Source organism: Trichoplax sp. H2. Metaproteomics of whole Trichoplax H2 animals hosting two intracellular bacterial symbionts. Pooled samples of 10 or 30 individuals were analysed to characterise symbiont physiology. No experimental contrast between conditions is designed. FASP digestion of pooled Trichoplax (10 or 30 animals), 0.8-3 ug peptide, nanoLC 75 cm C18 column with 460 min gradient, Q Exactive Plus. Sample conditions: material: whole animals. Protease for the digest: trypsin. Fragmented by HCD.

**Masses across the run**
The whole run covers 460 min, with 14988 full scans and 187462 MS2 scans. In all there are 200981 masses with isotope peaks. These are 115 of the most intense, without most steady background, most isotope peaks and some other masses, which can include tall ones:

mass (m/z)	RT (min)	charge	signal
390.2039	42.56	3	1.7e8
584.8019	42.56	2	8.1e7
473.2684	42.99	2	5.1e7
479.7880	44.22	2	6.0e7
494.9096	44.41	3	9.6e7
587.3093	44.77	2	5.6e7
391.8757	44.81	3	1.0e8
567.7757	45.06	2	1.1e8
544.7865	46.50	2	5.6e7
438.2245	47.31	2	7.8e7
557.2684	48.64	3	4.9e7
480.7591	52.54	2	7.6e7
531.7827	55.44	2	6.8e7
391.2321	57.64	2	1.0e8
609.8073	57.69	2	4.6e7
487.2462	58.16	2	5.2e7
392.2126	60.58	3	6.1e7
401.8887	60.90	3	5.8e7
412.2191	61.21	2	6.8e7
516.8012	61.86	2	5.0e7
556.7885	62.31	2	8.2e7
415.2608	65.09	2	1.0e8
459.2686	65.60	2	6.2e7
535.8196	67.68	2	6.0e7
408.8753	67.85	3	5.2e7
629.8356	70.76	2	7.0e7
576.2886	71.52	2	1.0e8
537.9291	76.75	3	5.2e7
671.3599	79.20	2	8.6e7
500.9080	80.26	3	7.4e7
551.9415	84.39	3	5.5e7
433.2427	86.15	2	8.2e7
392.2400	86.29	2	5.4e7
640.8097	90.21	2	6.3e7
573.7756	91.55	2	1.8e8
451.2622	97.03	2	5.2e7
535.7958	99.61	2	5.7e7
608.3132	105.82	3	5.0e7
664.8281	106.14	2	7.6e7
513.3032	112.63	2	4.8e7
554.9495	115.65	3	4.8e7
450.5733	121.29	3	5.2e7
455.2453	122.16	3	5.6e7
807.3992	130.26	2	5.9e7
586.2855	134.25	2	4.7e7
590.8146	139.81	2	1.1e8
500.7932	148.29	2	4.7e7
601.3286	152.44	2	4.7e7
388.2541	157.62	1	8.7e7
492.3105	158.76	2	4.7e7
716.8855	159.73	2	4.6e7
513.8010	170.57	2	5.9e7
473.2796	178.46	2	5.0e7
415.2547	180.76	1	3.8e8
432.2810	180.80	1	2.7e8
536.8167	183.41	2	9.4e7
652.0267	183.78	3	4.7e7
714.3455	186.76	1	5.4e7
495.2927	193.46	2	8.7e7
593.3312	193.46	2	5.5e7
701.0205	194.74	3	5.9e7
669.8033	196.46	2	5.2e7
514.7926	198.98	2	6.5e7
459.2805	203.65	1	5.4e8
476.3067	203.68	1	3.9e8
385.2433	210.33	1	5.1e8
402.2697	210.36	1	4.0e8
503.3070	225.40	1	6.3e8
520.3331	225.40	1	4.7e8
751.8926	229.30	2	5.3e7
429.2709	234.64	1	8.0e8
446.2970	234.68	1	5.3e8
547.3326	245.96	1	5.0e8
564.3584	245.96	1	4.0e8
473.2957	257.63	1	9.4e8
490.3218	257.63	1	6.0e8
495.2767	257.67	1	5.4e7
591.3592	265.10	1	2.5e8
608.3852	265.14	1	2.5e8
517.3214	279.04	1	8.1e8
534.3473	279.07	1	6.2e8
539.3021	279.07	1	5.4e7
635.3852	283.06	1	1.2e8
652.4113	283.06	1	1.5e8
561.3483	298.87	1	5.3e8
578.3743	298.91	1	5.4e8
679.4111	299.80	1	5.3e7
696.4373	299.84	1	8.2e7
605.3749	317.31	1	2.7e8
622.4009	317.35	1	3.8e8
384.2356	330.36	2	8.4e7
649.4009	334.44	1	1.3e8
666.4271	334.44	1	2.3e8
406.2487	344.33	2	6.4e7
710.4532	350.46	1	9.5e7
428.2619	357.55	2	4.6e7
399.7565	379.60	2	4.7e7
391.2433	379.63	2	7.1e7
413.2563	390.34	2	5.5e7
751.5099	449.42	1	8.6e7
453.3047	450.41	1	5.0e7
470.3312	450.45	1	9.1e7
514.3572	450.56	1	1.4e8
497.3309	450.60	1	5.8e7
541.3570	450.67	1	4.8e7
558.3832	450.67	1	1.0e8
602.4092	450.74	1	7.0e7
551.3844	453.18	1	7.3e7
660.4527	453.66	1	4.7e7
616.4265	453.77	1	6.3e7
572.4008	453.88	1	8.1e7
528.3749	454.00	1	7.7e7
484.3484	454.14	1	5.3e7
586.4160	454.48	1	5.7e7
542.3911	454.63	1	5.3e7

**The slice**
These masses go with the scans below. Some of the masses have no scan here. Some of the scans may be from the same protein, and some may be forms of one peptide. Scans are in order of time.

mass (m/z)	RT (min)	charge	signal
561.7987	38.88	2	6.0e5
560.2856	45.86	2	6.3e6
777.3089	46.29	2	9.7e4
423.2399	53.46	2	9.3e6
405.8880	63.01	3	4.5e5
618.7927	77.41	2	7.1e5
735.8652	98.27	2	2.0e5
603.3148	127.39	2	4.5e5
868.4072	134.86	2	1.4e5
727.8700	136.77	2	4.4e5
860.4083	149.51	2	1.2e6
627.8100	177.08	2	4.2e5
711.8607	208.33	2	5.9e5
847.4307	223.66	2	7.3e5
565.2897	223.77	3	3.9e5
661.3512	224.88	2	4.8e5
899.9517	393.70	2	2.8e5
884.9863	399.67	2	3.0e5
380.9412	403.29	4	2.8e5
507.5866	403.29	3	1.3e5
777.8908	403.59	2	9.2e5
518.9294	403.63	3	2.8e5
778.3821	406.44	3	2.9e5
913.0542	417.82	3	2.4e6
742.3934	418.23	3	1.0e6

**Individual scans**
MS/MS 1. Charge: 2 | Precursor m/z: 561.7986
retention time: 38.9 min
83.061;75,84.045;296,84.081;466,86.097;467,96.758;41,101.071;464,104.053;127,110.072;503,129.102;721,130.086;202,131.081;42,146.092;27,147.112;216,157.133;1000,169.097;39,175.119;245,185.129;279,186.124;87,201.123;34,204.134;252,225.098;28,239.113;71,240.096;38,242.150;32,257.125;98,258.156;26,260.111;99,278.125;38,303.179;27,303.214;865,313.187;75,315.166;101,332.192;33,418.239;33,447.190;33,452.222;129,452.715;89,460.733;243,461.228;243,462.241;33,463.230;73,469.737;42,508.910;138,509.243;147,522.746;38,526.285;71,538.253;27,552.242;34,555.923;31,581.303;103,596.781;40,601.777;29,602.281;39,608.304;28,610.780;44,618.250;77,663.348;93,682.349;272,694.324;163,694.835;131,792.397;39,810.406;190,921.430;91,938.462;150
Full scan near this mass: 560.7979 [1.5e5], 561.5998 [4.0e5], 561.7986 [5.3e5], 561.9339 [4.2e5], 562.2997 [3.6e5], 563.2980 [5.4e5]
Ion assignments: [(175.119, "y1"), (303.214, "y2"), (418.239, "y3"), (581.303, "y4"), (682.349, "y5"), (810.406, "y6"), (938.462, "y7"), (469.737, "y7(2+)"), (526.285, "y8(2+)"), (185.129, "b2"), (313.187, "b3"), (792.397, "y6-H2O"), (921.430, "y7-NH3"), (460.733, "y7-H2O(2+)"), (461.228, "y7-NH3(2+)"), (157.133, "a2"), (242.150, "IQ internal"), (257.125, "QQ internal"), (84.045, "imm(Q-NH3)"), (84.081, "imm(K-NH3)"), (86.097, "imm(L/I)"), (101.071, "imm(Q)")]
Possible peptides: {"AIQQTYDKR": "near certain"}
Source protein: Uncharacterized protein (TRIADDRAFT_49927, B3RQB5, Trichoplax adhaerens)

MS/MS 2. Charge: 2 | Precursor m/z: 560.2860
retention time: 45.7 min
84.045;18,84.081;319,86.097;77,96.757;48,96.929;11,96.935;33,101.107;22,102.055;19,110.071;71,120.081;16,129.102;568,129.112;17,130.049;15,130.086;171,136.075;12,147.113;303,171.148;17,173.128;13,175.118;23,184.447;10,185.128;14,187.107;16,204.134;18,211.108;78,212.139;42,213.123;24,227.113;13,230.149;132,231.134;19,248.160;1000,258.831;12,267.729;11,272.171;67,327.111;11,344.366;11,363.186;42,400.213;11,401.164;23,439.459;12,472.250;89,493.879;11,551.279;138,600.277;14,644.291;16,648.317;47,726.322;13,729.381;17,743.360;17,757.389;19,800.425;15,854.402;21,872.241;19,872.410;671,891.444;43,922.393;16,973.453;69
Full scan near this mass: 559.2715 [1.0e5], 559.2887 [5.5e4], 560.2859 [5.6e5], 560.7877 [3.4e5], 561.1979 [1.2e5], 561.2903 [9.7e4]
Ion assignments: [(147.113, "y1"), (248.160, "y2"), (363.186, "y3"), (648.317, "y6"), (891.444, "y8"), (130.049, "b1"), (472.250, "b4"), (757.389, "b7"), (872.410, "b8"), (973.453, "b9"), (129.102, "y1-H2O"), (130.086, "y1-NH3"), (230.149, "y2-H2O"), (231.134, "y2-NH3"), (211.108, "b2-H2O"), (854.402, "b8-H2O"), (102.055, "a1"), (729.381, "a7"), (551.279, "p-H2O(2+)"), (187.107, "VS internal"), (401.164, "PSTD internal"), (84.081, "imm(K-NH3)"), (101.107, "imm(K)"), (129.112, "imm(R)")]
Possible peptides: {"(ac)-SVSRPSTDTK": "near certain"}
Source protein: Ras-related protein Rab-3 (TRIADDRAFT_29154, B3S4Y9, Trichoplax adhaerens)

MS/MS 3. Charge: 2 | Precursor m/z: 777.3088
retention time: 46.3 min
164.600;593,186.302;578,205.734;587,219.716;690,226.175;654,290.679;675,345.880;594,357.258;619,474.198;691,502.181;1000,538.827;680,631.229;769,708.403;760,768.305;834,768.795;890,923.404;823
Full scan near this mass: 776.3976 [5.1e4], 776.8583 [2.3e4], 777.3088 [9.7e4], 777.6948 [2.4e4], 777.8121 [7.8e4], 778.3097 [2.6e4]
Ion assignments: [(923.404, "y8"), (502.181, "b4"), (631.229, "b5"), (768.305, "p-H2O(2+)"), (768.795, "p-NH3(2+)")]
Possible peptides: {"C(cam)FGHETSPSDC(cam)TR": "toss-up"}
Source protein: SRCR domain-containing protein (TRIADDRAFT_21116, B3RMC5, Trichoplax adhaerens), if the peptide is right

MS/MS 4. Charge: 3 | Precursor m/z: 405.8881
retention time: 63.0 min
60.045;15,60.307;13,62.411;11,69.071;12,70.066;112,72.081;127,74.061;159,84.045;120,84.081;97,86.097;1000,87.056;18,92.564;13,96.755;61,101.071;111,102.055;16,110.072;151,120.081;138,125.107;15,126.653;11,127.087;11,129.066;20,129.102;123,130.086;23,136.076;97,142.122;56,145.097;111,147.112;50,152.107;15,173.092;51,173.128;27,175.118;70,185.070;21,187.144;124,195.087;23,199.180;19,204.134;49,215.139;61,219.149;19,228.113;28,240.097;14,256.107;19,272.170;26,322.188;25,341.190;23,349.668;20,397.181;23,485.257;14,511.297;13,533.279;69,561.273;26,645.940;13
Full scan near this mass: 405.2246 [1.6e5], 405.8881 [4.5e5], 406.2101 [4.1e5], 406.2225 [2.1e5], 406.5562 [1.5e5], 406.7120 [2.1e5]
Ion assignments: [(147.112, "y1"), (74.061, "y1(2+)"), (204.134, "y2"), (341.190, "y3"), (561.273, "y5"), (173.092, "b2"), (129.102, "y1-H2O"), (130.086, "y1-NH3"), (145.097, "a2"), (195.087, "HG internal"), (84.045, "imm(Q-NH3)"), (84.081, "imm(K-NH3)"), (86.097, "imm(L/I)"), (101.071, "imm(Q)"), (110.072, "imm(H)"), (136.076, "imm(Y)")]
Possible peptides: {"TAQQLIGYHGK": "toss-up"}
Source protein: N-terminal acetyltransferase B complex subunit NAA25 homolog (TRIADDRAFT_51608, B3RK34, Trichoplax adhaerens), if the peptide is right

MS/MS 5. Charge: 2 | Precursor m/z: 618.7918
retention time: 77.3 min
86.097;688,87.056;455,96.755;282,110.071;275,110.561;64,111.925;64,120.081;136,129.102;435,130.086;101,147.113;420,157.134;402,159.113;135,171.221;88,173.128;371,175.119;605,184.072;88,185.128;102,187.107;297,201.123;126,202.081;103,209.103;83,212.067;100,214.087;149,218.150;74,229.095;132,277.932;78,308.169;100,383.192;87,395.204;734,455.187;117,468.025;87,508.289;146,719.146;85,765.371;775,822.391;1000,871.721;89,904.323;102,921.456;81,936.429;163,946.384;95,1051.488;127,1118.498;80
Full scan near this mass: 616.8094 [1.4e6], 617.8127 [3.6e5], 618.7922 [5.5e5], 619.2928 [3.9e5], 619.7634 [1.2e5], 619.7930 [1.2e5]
Ion assignments: [(175.119, "y1"), (395.204, "y3"), (508.289, "y4"), (765.371, "y6"), (383.192, "y6(2+)"), (822.391, "y7"), (936.429, "y8"), (187.107, "b2"), (455.187, "b5-NH3"), (159.113, "a2"), (184.072, "SN-H2O internal"), (202.081, "SN internal"), (229.095, "NN internal"), (86.097, "imm(L/I)"), (87.056, "imm(N)")]
Possible peptides: {"VSNNGPC(cam)LGYR": "near certain"}
Source protein: Long-chain-fatty-acid--CoA ligase (TRIADDRAFT_50825, B3S7J0, Trichoplax adhaerens)

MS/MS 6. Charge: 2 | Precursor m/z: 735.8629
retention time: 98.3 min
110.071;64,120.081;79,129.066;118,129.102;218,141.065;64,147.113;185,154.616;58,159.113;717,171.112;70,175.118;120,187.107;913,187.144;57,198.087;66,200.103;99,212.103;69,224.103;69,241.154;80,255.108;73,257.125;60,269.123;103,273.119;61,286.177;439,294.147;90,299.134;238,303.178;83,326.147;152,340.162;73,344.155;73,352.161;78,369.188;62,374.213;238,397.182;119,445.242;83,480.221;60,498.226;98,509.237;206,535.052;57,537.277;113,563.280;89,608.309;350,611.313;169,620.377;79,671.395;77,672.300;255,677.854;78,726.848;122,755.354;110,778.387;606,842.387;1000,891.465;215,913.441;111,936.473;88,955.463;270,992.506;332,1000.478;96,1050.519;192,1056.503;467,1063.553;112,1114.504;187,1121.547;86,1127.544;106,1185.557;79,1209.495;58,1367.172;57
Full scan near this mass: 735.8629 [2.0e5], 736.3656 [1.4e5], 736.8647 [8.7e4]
Ion assignments: [(147.113, "y1"), (294.147, "y2"), (509.237, "y4"), (672.300, "y5"), (913.441, "y8"), (1000.478, "y9"), (1114.504, "y10"), (1185.557, "y11"), (187.107, "b2"), (286.177, "b3"), (129.102, "y1-H2O"), (445.242, "y4-CH4SO"), (936.473, "y9-CH4SO"), (1050.519, "y10-CH4SO"), (611.313, "b7-H2O"), (159.113, "a2"), (255.108, "ANS-H2O internal"), (273.119, "ANS internal"), (344.155, "ANSA internal")]
Possible peptides: {"SVVANSAGLYSQM(ox)K": "near certain"}
Source protein: Long-chain-fatty-acid--CoA ligase (TRIADDRAFT_50825, B3S7J0, Trichoplax adhaerens)

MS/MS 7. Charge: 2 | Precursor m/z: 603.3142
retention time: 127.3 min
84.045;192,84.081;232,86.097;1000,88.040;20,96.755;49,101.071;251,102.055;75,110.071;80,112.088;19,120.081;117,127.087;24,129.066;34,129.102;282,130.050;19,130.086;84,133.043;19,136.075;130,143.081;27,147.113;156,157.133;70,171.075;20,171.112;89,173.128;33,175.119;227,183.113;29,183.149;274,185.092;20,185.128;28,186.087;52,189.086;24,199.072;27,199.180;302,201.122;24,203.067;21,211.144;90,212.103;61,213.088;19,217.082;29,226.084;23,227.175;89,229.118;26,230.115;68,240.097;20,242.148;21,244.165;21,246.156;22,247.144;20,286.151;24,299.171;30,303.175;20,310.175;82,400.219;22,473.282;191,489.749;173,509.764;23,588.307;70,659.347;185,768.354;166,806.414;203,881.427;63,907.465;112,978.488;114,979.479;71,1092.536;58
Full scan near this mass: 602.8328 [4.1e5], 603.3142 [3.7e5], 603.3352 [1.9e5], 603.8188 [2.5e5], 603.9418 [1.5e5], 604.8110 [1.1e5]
Ion assignments: [(175.119, "y1"), (303.175, "y2"), (473.282, "y4"), (588.307, "y5"), (659.347, "y6"), (806.414, "y7"), (907.465, "y8"), (1092.536, "y10"), (171.112, "b2"), (299.171, "b3"), (400.219, "b4"), (286.151, "y2-NH3"), (84.045, "imm(Q-NH3)"), (86.097, "imm(L/I)"), (88.040, "imm(D)"), (101.071, "imm(Q)"), (112.088, "imm(R-NH3)"), (120.081, "imm(F)")]
Possible peptides: {"IGQTFADGLQR": "very likely"}
Source protein: N-terminal acetyltransferase B complex subunit NAA25 homolog (TRIADDRAFT_51608, B3RK34, Trichoplax adhaerens)

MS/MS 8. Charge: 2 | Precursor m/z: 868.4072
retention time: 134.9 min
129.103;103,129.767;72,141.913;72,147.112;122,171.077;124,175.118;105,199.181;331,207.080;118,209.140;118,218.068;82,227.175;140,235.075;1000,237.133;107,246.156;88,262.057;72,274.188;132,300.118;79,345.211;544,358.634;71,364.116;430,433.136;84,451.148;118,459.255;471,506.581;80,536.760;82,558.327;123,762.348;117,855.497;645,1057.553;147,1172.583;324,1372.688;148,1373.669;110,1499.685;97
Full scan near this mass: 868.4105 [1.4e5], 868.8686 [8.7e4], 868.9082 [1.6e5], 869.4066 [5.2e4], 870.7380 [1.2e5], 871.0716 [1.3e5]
Ion assignments: [(147.112, "y1"), (345.211, "y3"), (459.255, "y4"), (558.327, "y5"), (855.497, "y8"), (1057.553, "y10"), (1172.583, "y11"), (1372.688, "y13"), (235.075, "b2"), (364.116, "b3"), (451.148, "b4"), (129.103, "y1-H2O"), (171.077, "b2-CH4SO"), (300.118, "b3-CH4SO"), (433.136, "b4-H2O"), (207.080, "a2")]
Possible peptides: {"M(ox)SESLDSDPTVVNPTK": "near certain"}
Source protein: Ras-related protein Rab-3 (TRIADDRAFT_29154, B3S4Y9, Trichoplax adhaerens)

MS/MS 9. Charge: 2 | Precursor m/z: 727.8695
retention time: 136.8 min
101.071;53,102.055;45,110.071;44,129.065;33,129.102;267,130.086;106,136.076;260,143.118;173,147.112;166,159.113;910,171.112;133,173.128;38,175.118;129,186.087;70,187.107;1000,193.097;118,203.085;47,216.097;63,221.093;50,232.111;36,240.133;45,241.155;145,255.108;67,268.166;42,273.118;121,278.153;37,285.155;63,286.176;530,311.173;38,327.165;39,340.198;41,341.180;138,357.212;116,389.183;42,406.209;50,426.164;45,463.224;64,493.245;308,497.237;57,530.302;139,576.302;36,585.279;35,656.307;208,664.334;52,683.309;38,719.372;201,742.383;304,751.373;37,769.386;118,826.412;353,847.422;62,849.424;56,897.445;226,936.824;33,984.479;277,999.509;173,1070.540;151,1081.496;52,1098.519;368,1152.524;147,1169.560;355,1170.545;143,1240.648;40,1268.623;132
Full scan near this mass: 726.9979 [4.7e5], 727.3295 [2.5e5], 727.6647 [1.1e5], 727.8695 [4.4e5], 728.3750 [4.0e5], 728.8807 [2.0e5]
Compared with scan 6, the neutral mass is about 15.99 Da lighter. Shared peaks include that scan's b2, b3 and y1. Shifted by that mass: scan 6's y2 to 278.153, y4 to 493.245, y5 to 656.307, y8 to 897.445, y9 to 984.479.
Ion assignments: [(147.112, "y1"), (278.153, "y2"), (406.209, "y3"), (493.245, "y4"), (656.307, "y5"), (769.386, "y6"), (826.412, "y7"), (897.445, "y8"), (984.479, "y9"), (1098.519, "y10"), (1169.560, "y11"), (585.279, "y11(2+)"), (1268.623, "y12"), (187.107, "b2"), (286.176, "b3"), (357.212, "b4"), (129.102, "y1-H2O"), (130.086, "y1-NH3"), (389.183, "y3-NH3"), (751.373, "y6-H2O"), (1081.496, "y10-NH3"), (1152.524, "y11-NH3"), (268.166, "b3-H2O"), (159.113, "a2"), (129.065, "AG internal"), (143.118, "VA-CO internal"), (171.112, "VA internal"), (186.087, "AN internal"), (216.097, "SQ internal"), (255.108, "ANS-H2O internal"), (273.118, "ANS internal"), (285.155, "VAN internal"), (101.071, "imm(Q)"), (136.076, "imm(Y)")]
Possible peptides: {"SVVANSAGLYSQMK": "near certain"}
Source protein: Long-chain-fatty-acid--CoA ligase (TRIADDRAFT_50825, B3S7J0, Trichoplax adhaerens)

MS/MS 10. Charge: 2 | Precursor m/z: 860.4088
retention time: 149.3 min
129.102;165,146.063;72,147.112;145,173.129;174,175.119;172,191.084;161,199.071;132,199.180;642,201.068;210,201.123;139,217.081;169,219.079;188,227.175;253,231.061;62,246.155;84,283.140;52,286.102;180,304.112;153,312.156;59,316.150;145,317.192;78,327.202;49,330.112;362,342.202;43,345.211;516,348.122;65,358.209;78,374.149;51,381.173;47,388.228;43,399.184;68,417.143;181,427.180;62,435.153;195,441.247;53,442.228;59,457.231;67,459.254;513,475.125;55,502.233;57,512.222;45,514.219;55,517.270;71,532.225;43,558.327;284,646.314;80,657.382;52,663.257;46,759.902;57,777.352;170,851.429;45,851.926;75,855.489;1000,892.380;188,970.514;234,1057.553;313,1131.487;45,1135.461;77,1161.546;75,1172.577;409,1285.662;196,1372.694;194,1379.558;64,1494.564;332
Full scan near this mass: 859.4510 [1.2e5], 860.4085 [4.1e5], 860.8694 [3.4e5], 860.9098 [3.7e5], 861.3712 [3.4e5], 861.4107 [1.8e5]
Compared with scan 8, the neutral mass is about 16.00 Da lighter. Shared peaks include scan 8's y1, y3, y4, y5, y8, y10, y11 and y13. Moved by the same mass: that scan's b2 to 219.079, b3 to 348.122, b4 to 435.153.
Ion assignments: [(147.112, "y1"), (345.211, "y3"), (459.254, "y4"), (558.327, "y5"), (657.382, "y6"), (855.489, "y8"), (970.514, "y9"), (1057.553, "y10"), (1172.577, "y11"), (1285.662, "y12"), (1372.694, "y13"), (219.079, "b2"), (348.122, "b3"), (435.153, "b4"), (663.257, "b6"), (129.102, "y1-H2O"), (327.202, "y3-H2O"), (441.247, "y4-H2O"), (442.228, "y4-NH3"), (201.068, "b2-H2O"), (330.112, "b3-H2O"), (417.143, "b4-H2O"), (191.084, "a2"), (173.129, "SL-CO internal"), (199.071, "SE-H2O internal"), (201.123, "SL internal"), (217.081, "SE internal"), (286.102, "SES-H2O internal"), (304.112, "SES internal"), (316.150, "SLD internal")]
Possible peptides: {"MSESLDSDPTVVNPTK": "near certain"}
Source protein: Ras-related protein Rab-3 (TRIADDRAFT_29154, B3S4Y9, Trichoplax adhaerens)

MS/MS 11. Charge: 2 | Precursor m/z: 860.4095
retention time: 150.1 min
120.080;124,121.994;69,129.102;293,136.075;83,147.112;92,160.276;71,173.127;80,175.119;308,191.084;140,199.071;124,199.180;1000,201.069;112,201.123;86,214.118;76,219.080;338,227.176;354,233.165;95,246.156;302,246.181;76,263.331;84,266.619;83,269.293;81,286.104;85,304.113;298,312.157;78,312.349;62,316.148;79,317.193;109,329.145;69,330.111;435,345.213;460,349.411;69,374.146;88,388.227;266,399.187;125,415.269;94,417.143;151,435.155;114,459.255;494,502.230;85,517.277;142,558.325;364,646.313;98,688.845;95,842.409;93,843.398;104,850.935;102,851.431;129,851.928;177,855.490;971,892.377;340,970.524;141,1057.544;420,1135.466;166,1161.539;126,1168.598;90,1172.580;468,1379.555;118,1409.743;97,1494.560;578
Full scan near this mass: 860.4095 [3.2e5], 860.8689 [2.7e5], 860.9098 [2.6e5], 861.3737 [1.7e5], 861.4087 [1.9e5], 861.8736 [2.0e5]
The same precursor as scan 10. Shared peaks include scan 10's y1, y3, y4, y5, y8, y9, y10 and y11.
Ion assignments: [(147.112, "y1"), (345.213, "y3"), (459.255, "y4"), (558.325, "y5"), (855.490, "y8"), (970.524, "y9"), (1057.544, "y10"), (1172.580, "y11"), (219.080, "b2"), (435.155, "b4"), (129.102, "y1-H2O"), (201.069, "b2-H2O"), (330.111, "b3-H2O"), (417.143, "b4-H2O"), (191.084, "a2"), (286.104, "SES-H2O internal"), (304.113, "SES internal"), (316.148, "SLD internal")]
Possible peptides: {"MSESLDSDPTVVNPTK": "near certain"}
Source protein: Ras-related protein Rab-3 (TRIADDRAFT_29154, B3S4Y9, Trichoplax adhaerens)

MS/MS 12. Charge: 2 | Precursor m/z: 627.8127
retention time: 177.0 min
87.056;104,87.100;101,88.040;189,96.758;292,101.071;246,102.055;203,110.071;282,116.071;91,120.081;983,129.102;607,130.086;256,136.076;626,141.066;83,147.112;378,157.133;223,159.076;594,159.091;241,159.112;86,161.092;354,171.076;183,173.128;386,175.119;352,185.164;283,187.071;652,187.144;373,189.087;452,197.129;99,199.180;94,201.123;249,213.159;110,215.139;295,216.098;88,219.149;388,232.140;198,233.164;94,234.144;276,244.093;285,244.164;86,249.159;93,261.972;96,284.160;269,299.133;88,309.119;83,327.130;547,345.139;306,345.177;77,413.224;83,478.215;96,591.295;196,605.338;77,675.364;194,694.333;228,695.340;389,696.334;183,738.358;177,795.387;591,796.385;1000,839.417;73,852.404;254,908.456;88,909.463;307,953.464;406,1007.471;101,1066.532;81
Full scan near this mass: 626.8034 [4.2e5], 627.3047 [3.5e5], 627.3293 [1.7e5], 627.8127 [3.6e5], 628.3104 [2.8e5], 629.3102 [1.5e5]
Ion assignments: [(147.112, "y1"), (234.144, "y2"), (478.215, "y4"), (591.295, "y5"), (738.358, "y6"), (852.404, "y7"), (953.464, "y8"), (1066.532, "y9"), (189.087, "b2"), (129.102, "y1-H2O"), (130.086, "y1-NH3"), (345.177, "y3-H2O"), (171.076, "b2-H2O"), (284.160, "b3-H2O"), (161.092, "a2"), (87.056, "imm(N)"), (88.040, "imm(D)"), (102.055, "imm(E)"), (120.081, "imm(F)")]
Possible peptides: {"TSLTNFIDESK": "near certain"}
Source protein: N-terminal acetyltransferase B complex subunit NAA25 homolog (TRIADDRAFT_51608, B3RK34, Trichoplax adhaerens)

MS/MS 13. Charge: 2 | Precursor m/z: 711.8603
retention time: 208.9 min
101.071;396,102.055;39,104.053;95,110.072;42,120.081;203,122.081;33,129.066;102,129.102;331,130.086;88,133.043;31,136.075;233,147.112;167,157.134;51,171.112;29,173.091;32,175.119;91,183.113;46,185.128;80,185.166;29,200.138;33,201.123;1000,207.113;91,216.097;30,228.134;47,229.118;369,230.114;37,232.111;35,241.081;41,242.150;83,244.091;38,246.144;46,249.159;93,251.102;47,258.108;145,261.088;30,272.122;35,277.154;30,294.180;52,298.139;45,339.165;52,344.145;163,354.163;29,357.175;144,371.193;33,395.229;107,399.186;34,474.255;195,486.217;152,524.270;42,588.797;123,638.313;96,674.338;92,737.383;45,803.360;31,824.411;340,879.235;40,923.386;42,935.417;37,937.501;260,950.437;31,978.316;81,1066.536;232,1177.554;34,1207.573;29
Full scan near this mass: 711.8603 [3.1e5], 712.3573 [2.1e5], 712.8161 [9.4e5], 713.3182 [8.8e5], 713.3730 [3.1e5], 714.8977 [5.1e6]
Ion assignments: [(147.112, "y1"), (294.180, "y2"), (395.229, "y3"), (524.270, "y4"), (638.313, "y5"), (737.383, "y6"), (824.411, "y7"), (937.501, "y8"), (1066.536, "y9"), (229.118, "b2"), (357.175, "b3"), (486.217, "b4"), (129.102, "y1-H2O"), (130.086, "y1-NH3"), (277.154, "y2-NH3"), (588.797, "y10-H2O(2+)"), (339.165, "b3-H2O"), (201.123, "a2"), (216.097, "NE-CO internal"), (230.114, "QE-CO internal"), (242.150, "LQ internal"), (244.091, "NE internal"), (258.108, "QE internal"), (371.193, "LQE internal"), (101.071, "imm(Q)"), (102.055, "imm(E)"), (120.081, "imm(F)")]
Possible peptides: {"DLQELSVNETFK": "near certain"}
Source protein: Long-chain-fatty-acid--CoA ligase (TRIADDRAFT_50825, B3S7J0, Trichoplax adhaerens)
Further peaks fit a co-eluting peptide: DLDMFEAEPETK, 2+, precursor 712.82. Ions: b3 344.145, y4 474.255, y6 674.338, y8 950.437

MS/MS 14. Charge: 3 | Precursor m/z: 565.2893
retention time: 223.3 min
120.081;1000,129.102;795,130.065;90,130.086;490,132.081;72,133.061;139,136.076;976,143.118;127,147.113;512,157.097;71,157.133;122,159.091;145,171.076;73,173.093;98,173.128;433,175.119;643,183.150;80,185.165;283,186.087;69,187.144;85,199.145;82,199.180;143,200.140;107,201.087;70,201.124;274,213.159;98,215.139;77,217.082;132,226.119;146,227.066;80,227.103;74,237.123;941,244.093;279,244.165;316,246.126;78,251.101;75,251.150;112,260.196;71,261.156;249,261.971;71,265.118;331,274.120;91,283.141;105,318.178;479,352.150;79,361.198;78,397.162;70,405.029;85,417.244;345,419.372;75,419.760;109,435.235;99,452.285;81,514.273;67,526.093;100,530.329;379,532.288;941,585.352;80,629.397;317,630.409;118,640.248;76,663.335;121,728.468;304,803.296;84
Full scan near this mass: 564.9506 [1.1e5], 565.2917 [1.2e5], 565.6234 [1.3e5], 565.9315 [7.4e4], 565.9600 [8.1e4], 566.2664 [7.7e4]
Ion assignments: [(147.113, "y1"), (261.156, "y2"), (318.178, "y3"), (417.244, "y4"), (530.329, "y5"), (629.397, "y6"), (728.468, "y7"), (265.118, "b2"), (352.150, "b3"), (129.102, "y1-H2O"), (130.086, "y1-NH3"), (237.123, "a2"), (136.076, "imm(Y)"), (159.091, "imm(W)")]
Possible peptides: {"TYSWDNAQVVLVGNK": "near certain"}
Source protein: Ras-related protein Rab-3 (TRIADDRAFT_29154, B3S4Y9, Trichoplax adhaerens)

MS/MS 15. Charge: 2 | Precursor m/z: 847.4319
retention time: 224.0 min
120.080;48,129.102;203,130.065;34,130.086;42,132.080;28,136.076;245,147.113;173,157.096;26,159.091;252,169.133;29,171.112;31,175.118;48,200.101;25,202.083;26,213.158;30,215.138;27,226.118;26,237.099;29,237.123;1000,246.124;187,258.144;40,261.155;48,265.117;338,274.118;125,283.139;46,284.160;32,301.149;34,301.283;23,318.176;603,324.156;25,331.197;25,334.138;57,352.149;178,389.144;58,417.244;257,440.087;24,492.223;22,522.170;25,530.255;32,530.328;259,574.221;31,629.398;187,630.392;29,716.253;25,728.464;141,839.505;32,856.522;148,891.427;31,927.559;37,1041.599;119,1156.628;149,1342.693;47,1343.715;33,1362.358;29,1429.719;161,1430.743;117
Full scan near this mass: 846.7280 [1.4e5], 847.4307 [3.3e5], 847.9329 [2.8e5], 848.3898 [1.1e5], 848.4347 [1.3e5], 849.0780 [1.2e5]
The same neutral mass as scan 14, in a different charge state. Recurring here: that scan's b3, y1, y2, y3, y4, y5, y6 and y7.
Ion assignments: [(147.113, "y1"), (261.155, "y2"), (318.176, "y3"), (417.244, "y4"), (530.328, "y5"), (629.398, "y6"), (728.464, "y7"), (856.522, "y8"), (927.559, "y9"), (1041.599, "y10"), (1156.628, "y11"), (265.117, "b2"), (352.149, "b3"), (129.102, "y1-H2O"), (130.086, "y1-NH3"), (301.149, "y3-NH3"), (334.138, "b3-H2O"), (237.123, "a2"), (324.156, "a3"), (157.096, "VG internal"), (200.101, "AQ internal"), (213.158, "VL internal"), (246.124, "SW-CO internal"), (274.118, "SW internal"), (389.144, "SWD internal"), (136.076, "imm(Y)"), (159.091, "imm(W)")]
Possible peptides: {"TYSWDNAQVVLVGNK": "near certain"}
Source protein: Ras-related protein Rab-3 (TRIADDRAFT_29154, B3S4Y9, Trichoplax adhaerens)

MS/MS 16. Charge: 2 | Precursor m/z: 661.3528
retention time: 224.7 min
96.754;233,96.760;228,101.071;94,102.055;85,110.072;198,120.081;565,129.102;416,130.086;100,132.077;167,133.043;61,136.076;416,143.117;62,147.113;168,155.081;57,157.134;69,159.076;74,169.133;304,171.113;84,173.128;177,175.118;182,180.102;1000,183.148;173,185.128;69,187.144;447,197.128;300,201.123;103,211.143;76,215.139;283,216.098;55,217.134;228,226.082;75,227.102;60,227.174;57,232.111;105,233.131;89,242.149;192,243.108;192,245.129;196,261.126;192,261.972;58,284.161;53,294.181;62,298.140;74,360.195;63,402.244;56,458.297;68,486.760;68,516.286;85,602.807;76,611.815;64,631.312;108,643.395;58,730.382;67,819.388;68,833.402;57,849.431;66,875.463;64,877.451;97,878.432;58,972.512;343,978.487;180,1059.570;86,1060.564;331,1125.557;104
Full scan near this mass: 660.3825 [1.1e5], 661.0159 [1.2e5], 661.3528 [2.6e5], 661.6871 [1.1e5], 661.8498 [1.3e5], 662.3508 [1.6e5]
Ion assignments: [(175.118, "y1"), (360.195, "y3"), (516.286, "y5"), (631.312, "y6"), (730.382, "y7"), (877.451, "y8"), (978.487, "y9"), (1125.557, "y10"), (611.815, "y11(2+)"), (197.128, "b2"), (602.807, "y11-H2O(2+)"), (169.133, "a2"), (243.108, "GGQ internal"), (101.071, "imm(Q)"), (120.081, "imm(F)")]
Possible peptides: {"VPFTFVDVGGQR": "very likely"}
Source protein: Uncharacterized protein (TRIADDRAFT_49927, B3RQB5, Trichoplax adhaerens)

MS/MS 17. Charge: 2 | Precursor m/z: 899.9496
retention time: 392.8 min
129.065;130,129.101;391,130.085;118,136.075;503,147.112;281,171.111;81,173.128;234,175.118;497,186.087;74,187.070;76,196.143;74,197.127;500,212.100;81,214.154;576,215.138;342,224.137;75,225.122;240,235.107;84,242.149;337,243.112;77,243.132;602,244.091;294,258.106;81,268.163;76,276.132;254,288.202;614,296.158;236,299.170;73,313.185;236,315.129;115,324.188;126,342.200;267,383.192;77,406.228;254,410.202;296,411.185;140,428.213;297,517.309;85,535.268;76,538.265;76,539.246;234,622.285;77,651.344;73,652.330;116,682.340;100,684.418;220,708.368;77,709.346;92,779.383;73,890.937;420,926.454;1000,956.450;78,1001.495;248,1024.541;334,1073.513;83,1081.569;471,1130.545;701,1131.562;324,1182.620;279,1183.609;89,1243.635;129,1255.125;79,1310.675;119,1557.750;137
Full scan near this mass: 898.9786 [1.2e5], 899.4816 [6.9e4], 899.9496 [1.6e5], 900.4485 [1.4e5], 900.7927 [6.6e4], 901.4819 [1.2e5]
Ion assignments: [(147.112, "y1"), (406.228, "y4"), (535.268, "y5"), (682.340, "y6"), (926.454, "y8"), (1073.513, "y9"), (1130.545, "y10"), (1243.635, "y11"), (1557.750, "y14"), (779.383, "y14(2+)"), (242.149, "b2"), (313.185, "b3"), (428.213, "b4"), (129.101, "y1-H2O"), (130.085, "y1-NH3"), (224.137, "b2-H2O"), (225.122, "b2-NH3"), (296.158, "b3-NH3"), (410.202, "b4-H2O"), (411.185, "b4-NH3"), (538.265, "b5-H2O"), (539.246, "b5-NH3"), (651.344, "b6-H2O"), (652.330, "b6-NH3"), (708.368, "b7-H2O"), (709.346, "b7-NH3"), (214.154, "a2"), (890.937, "p-H2O(2+)"), (171.111, "LG internal"), (187.070, "AD internal"), (244.091, "DQ internal"), (299.170, "QLG internal"), (315.129, "ADQ internal"), (622.285, "PFFET internal")]
Possible peptides: {"QLADQLGFPFFETSAK": "very likely"}
Source protein: Ras-related protein Rab-3 (TRIADDRAFT_29154, B3S4Y9, Trichoplax adhaerens)

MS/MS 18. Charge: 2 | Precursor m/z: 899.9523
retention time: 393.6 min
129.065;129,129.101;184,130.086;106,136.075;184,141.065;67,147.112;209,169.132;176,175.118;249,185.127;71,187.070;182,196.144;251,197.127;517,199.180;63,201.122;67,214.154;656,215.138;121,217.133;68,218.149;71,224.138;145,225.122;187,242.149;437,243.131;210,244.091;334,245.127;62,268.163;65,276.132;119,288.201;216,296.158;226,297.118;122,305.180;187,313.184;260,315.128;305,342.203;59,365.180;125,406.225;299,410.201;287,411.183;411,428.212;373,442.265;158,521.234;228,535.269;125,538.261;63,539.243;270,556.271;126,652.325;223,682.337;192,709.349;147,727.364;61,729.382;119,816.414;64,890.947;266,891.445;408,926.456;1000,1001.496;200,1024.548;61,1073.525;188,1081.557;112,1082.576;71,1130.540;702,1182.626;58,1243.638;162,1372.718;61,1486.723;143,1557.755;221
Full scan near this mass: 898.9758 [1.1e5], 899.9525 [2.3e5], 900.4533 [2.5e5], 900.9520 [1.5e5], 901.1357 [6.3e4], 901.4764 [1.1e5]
Same precursor as scan 17. Shared peaks include that scan's y4, y5, y6, y8, y9, y10, y11 and y14.
Ion assignments: [(147.112, "y1"), (218.149, "y2"), (305.180, "y3"), (406.225, "y4"), (535.269, "y5"), (682.337, "y6"), (926.456, "y8"), (1073.525, "y9"), (1130.540, "y10"), (1243.638, "y11"), (1486.723, "y13"), (1557.755, "y14"), (242.149, "b2"), (313.184, "b3"), (428.212, "b4"), (556.271, "b5"), (129.101, "y1-H2O"), (130.086, "y1-NH3"), (201.122, "y2-NH3"), (224.138, "b2-H2O"), (225.122, "b2-NH3"), (296.158, "b3-NH3"), (410.201, "b4-H2O"), (411.183, "b4-NH3"), (538.261, "b5-H2O"), (539.243, "b5-NH3"), (652.325, "b6-NH3"), (709.349, "b7-NH3"), (214.154, "a2"), (890.947, "p-H2O(2+)"), (185.127, "LA internal"), (187.070, "AD internal"), (217.133, "FP-CO internal"), (244.091, "DQ internal"), (245.127, "FP internal"), (315.128, "ADQ internal"), (521.234, "PFFE internal"), (891.445, "p-H2O(2+) M+1")]
Possible peptides: {"QLADQLGFPFFETSAK": "near certain"}
Source protein: Ras-related protein Rab-3 (TRIADDRAFT_29154, B3S4Y9, Trichoplax adhaerens)

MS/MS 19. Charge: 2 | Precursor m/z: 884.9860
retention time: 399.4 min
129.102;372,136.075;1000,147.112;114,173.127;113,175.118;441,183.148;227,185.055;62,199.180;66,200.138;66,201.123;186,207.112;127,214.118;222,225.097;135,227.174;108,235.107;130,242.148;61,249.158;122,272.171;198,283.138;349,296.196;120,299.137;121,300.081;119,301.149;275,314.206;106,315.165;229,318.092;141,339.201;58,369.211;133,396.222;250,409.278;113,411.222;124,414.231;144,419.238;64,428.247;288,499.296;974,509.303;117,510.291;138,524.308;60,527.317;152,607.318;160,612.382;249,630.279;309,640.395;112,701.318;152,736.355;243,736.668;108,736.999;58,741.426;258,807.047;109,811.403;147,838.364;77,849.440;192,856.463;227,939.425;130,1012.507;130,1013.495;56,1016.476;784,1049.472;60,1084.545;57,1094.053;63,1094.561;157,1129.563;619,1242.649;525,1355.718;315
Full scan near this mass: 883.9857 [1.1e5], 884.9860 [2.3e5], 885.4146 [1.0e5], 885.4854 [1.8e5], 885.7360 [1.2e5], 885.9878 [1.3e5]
Ion assignments: [(175.118, "y1"), (499.296, "y4"), (612.382, "y5"), (741.426, "y6"), (856.463, "y7"), (1016.476, "y8"), (1129.563, "y9"), (1242.649, "y10"), (1355.718, "y11"), (214.118, "b2"), (301.149, "b3"), (414.231, "b4"), (527.317, "b5"), (640.395, "b6"), (283.138, "b3-H2O"), (396.222, "b4-H2O"), (509.303, "b5-H2O"), (510.291, "b5-NH3"), (173.127, "SL-CO internal"), (199.180, "LL-CO internal"), (201.123, "SL internal"), (227.174, "LL internal"), (296.196, "SLL-H2O internal"), (314.206, "SLL internal"), (315.165, "NSL internal"), (428.247, "NSLL internal")]
Possible peptides: {"VNSLLLLC(cam)DELPNLR": "near certain"}
Source protein: Long-chain-fatty-acid--CoA ligase (TRIADDRAFT_50825, B3S7J0, Trichoplax adhaerens)

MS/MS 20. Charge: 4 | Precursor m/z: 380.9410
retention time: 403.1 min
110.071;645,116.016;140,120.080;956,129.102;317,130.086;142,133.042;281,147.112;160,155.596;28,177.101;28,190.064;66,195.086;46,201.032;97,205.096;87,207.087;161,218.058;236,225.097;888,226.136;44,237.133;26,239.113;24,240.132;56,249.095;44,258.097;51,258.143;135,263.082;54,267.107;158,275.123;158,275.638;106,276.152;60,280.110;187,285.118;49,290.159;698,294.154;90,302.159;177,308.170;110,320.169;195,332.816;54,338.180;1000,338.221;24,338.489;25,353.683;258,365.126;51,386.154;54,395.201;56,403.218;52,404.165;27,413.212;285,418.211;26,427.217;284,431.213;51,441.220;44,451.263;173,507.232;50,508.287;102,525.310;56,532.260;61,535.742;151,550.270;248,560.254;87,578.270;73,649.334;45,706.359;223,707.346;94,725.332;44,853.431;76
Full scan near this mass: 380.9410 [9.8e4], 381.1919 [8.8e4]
Ion assignments: [(338.180, "y2"), (395.201, "y3"), (508.287, "y4"), (853.431, "b9"), (427.217, "b9(2+)"), (507.232, "b10(2+)"), (320.169, "y2-H2O"), (560.254, "y10-H2O(2+)"), (418.211, "b9-H2O(2+)"), (133.042, "imm(C(cam))")]
Possible peptides: {"GARVSNNGPC(cam)LGYR": "very likely"}
Source protein: Long-chain-fatty-acid--CoA ligase (TRIADDRAFT_50825, B3S7J0, Trichoplax adhaerens)

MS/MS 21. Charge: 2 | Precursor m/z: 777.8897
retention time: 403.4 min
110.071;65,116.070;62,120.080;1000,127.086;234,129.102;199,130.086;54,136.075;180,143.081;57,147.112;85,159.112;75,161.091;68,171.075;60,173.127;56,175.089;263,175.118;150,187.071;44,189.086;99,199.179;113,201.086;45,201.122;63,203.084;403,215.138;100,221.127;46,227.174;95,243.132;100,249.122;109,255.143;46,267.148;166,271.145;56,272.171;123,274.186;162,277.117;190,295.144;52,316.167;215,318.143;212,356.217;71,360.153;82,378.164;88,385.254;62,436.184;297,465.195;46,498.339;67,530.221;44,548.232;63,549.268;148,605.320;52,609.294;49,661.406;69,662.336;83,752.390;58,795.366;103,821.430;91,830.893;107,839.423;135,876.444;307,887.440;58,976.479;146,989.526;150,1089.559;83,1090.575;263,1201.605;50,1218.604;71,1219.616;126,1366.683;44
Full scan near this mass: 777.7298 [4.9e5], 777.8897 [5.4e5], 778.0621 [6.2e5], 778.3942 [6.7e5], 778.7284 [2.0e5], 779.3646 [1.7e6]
Ion assignments: [(147.112, "y1"), (436.184, "y3"), (549.268, "y4"), (876.444, "y7"), (989.526, "y8"), (1090.575, "y9"), (1219.616, "y10"), (1366.683, "y11"), (189.086, "b2"), (465.195, "b4"), (129.102, "y1-H2O"), (130.086, "y1-NH3"), (1201.605, "y10-H2O"), (171.075, "b2-H2O"), (318.143, "b3-H2O"), (548.232, "b5-H2O"), (161.091, "a2"), (360.153, "TFE-H2O internal"), (378.164, "TFE internal"), (120.080, "imm(F)")]
Possible peptides: {"STFETLVDIIC(cam)EK": "near certain"}
Source protein: Ras-related protein Rab-3 (TRIADDRAFT_29154, B3S4Y9, Trichoplax adhaerens)
Further peaks fit a co-eluting peptide: AMLLEIANEQELHSFTTEVR, 3+, precursor 777.73. Ions: y1 175.118, b2 203.084, y2 274.186, b3 316.167, y5 605.320, y6 752.390, y7 839.423, y8 976.479, y9 1089.559, y10 1218.604

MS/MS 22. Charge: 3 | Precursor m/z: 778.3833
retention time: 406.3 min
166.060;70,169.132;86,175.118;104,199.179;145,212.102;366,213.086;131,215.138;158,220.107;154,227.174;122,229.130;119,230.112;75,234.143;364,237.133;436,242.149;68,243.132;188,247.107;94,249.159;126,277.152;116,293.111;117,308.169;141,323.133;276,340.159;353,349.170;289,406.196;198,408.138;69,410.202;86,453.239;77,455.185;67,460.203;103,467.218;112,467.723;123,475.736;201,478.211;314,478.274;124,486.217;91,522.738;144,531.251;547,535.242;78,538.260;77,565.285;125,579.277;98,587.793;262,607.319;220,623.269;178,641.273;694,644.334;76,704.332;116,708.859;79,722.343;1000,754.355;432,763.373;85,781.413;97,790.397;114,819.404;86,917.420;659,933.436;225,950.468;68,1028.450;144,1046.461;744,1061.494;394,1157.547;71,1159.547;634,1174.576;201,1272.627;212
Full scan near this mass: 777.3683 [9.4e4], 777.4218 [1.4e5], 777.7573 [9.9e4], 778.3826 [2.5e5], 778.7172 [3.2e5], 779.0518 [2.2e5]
Ion assignments: [(234.143, "y2"), (349.170, "y3"), (478.211, "y4"), (641.273, "y5"), (754.355, "y6"), (917.420, "y7"), (1046.461, "y8"), (1159.547, "y9"), (1272.627, "y10"), (237.133, "b2"), (308.169, "b3"), (478.274, "b5"), (607.319, "b6"), (722.343, "b7"), (410.202, "b8(2+)"), (933.436, "b9"), (467.218, "b9(2+)"), (1061.494, "b10"), (531.251, "b10(2+)"), (1174.576, "b11"), (587.793, "b11(2+)"), (644.334, "b12(2+)"), (708.859, "b13(2+)"), (460.203, "y4-H2O"), (623.269, "y5-H2O"), (1028.450, "y8-H2O"), (704.332, "b7-H2O"), (522.738, "b10-NH3(2+)"), (1157.547, "b11-NH3"), (579.277, "b11-NH3(2+)"), (199.179, "LL-CO internal"), (212.102, "PN internal"), (213.086, "DP internal"), (215.138, "LE-CO internal"), (227.174, "LL internal"), (242.149, "QL internal"), (243.132, "LE internal"), (249.159, "YL-CO internal"), (277.152, "YL internal"), (293.111, "EY internal"), (340.159, "PNQ internal"), (406.196, "LEY internal"), (408.138, "YED internal"), (455.185, "DPNQ internal"), (467.723, "b9(2+) M+1")]
Possible peptides: {"VHAGLEDPNQLLEYLYEDSK": "near certain"}
Source protein: Long-chain-fatty-acid--CoA ligase (TRIADDRAFT_50825, B3S7J0, Trichoplax adhaerens)

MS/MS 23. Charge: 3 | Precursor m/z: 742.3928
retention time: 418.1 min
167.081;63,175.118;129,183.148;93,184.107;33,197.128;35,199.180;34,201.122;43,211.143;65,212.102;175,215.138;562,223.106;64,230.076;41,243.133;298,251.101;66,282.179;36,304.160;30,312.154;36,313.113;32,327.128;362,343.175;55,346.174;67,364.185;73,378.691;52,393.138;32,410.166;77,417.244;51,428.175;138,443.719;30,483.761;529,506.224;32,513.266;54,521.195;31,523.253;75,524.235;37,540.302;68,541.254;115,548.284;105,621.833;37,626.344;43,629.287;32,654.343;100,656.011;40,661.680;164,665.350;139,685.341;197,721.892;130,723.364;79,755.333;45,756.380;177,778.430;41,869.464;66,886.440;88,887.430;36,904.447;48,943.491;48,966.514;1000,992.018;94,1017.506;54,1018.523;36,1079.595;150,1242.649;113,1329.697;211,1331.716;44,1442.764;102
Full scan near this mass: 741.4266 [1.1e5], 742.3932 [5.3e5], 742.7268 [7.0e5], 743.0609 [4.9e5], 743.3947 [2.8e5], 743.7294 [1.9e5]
Ion assignments: [(175.118, "y1"), (304.160, "y2"), (417.244, "y3"), (548.284, "y4"), (685.341, "y5"), (343.175, "y5(2+)"), (756.380, "y6"), (378.691, "y6(2+)"), (869.464, "y7"), (966.514, "y8"), (483.761, "y8(2+)"), (1079.595, "y9"), (540.302, "y9(2+)"), (1242.649, "y10"), (621.833, "y10(2+)"), (1329.697, "y11"), (665.350, "y11(2+)"), (1442.764, "y12"), (721.892, "y12(2+)"), (778.430, "y13(2+)"), (943.491, "y16(2+)"), (992.018, "y17(2+)"), (661.680, "y17(3+)"), (243.133, "b2"), (1017.506, "b18-NH3(2+)"), (215.138, "a2"), (183.148, "LP-CO internal"), (184.107, "PN-CO internal"), (201.122, "LS internal"), (211.143, "LP internal"), (212.102, "PN internal"), (223.106, "SY-CO internal"), (230.076, "ND internal"), (251.101, "SY internal"), (282.179, "PLA internal"), (327.128, "PND internal"), (346.174, "LSY-H2O internal"), (364.185, "LSY internal"), (428.175, "PNDT internal"), (654.343, "PNDTLL internal")]
Possible peptides: {"IEPNDTLLSYLPLAHMLER": "near certain"}
Source protein: Long-chain-fatty-acid--CoA ligase (TRIADDRAFT_50825, B3S7J0, Trichoplax adhaerens)

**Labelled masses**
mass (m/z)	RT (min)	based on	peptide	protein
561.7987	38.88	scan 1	AIQQTYDKR	Uncharacterized protein (B3RQB5)
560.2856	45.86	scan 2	(ac)-SVSRPSTDTK	Ras-related protein Rab-3 (B3S4Y9)
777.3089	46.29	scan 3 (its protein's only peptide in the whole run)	C(cam)FGHETSPSDC(cam)TR (uncertain)	SRCR domain-containing protein (B3RMC5), if the peptide is right (rests on one peptide)
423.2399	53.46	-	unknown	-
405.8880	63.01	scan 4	TAQQLIGYHGK (only a guess)	N-terminal acetyltransferase B complex subunit NAA25 homolog (B3RK34), if the peptide is right
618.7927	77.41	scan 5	VSNNGPC(cam)LGYR	Long-chain-fatty-acid--CoA ligase (B3S7J0)
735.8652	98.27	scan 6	SVVANSAGLYSQM(ox)K	Long-chain-fatty-acid--CoA ligase (B3S7J0)
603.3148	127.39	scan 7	IGQTFADGLQR	N-terminal acetyltransferase B complex subunit NAA25 homolog (B3RK34)
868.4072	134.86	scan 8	M(ox)SESLDSDPTVVNPTK	Ras-related protein Rab-3 (B3S4Y9)
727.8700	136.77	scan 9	SVVANSAGLYSQMK	Long-chain-fatty-acid--CoA ligase (B3S7J0)
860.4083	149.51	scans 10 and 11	MSESLDSDPTVVNPTK	Ras-related protein Rab-3 (B3S4Y9)
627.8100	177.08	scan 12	TSLTNFIDESK	N-terminal acetyltransferase B complex subunit NAA25 homolog (B3RK34)
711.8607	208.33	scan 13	DLQELSVNETFK	Long-chain-fatty-acid--CoA ligase (B3S7J0)
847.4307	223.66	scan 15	TYSWDNAQVVLVGNK	Ras-related protein Rab-3 (B3S4Y9)
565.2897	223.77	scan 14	TYSWDNAQVVLVGNK	Ras-related protein Rab-3 (B3S4Y9)
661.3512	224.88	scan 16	VPFTFVDVGGQR	Uncharacterized protein (B3RQB5)
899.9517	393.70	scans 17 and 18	QLADQLGFPFFETSAK	Ras-related protein Rab-3 (B3S4Y9)
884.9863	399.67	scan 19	VNSLLLLC(cam)DELPNLR	Long-chain-fatty-acid--CoA ligase (B3S7J0)
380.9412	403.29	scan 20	GARVSNNGPC(cam)LGYR	Long-chain-fatty-acid--CoA ligase (B3S7J0)
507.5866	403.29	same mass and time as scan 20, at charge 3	GARVSNNGPC(cam)LGYR	Long-chain-fatty-acid--CoA ligase (B3S7J0)
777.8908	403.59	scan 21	STFETLVDIIC(cam)EK	Ras-related protein Rab-3 (B3S4Y9)
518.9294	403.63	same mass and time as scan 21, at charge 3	STFETLVDIIC(cam)EK	Ras-related protein Rab-3 (B3S4Y9)
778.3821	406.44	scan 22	VHAGLEDPNQLLEYLYEDSK	Long-chain-fatty-acid--CoA ligase (B3S7J0)
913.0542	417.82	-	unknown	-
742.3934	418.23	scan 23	IEPNDTLLSYLPLAHMLER	Long-chain-fatty-acid--CoA ligase (B3S7J0)

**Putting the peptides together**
- Scans 1 and 16: 2 peptides of Uncharacterized protein (TRIADDRAFT_49927, B3RQB5, Trichoplax adhaerens). These scans cover residues 127-135 and 186-197 of its 346 residues.
- Scans 2, 8, 10, 11, 14, 15, 17, 18 and 21: 5 peptides of Ras-related protein Rab-3 (TRIADDRAFT_29154, B3S4Y9, Trichoplax adhaerens). These scans cover residues 2-11, 125-139, 155-170 and 177-205 of its 222 residues.
- Scans 5, 6, 9, 13, 19, 20, 22 and 23: 7 peptides of Long-chain-fatty-acid--CoA ligase (TRIADDRAFT_50825, B3S7J0, Trichoplax adhaerens). These scans cover residues 24-43, 52-65, 159-173, 232-245, 250-268 and 561-572 of its 634 residues.
- Scans 7 and 12: 2 peptides of N-terminal acetyltransferase B complex subunit NAA25 homolog (TRIADDRAFT_51608, B3RK34, Trichoplax adhaerens). These scans cover residues 753-763 and 847-857 of its 987 residues. Scan 4 may belong here too.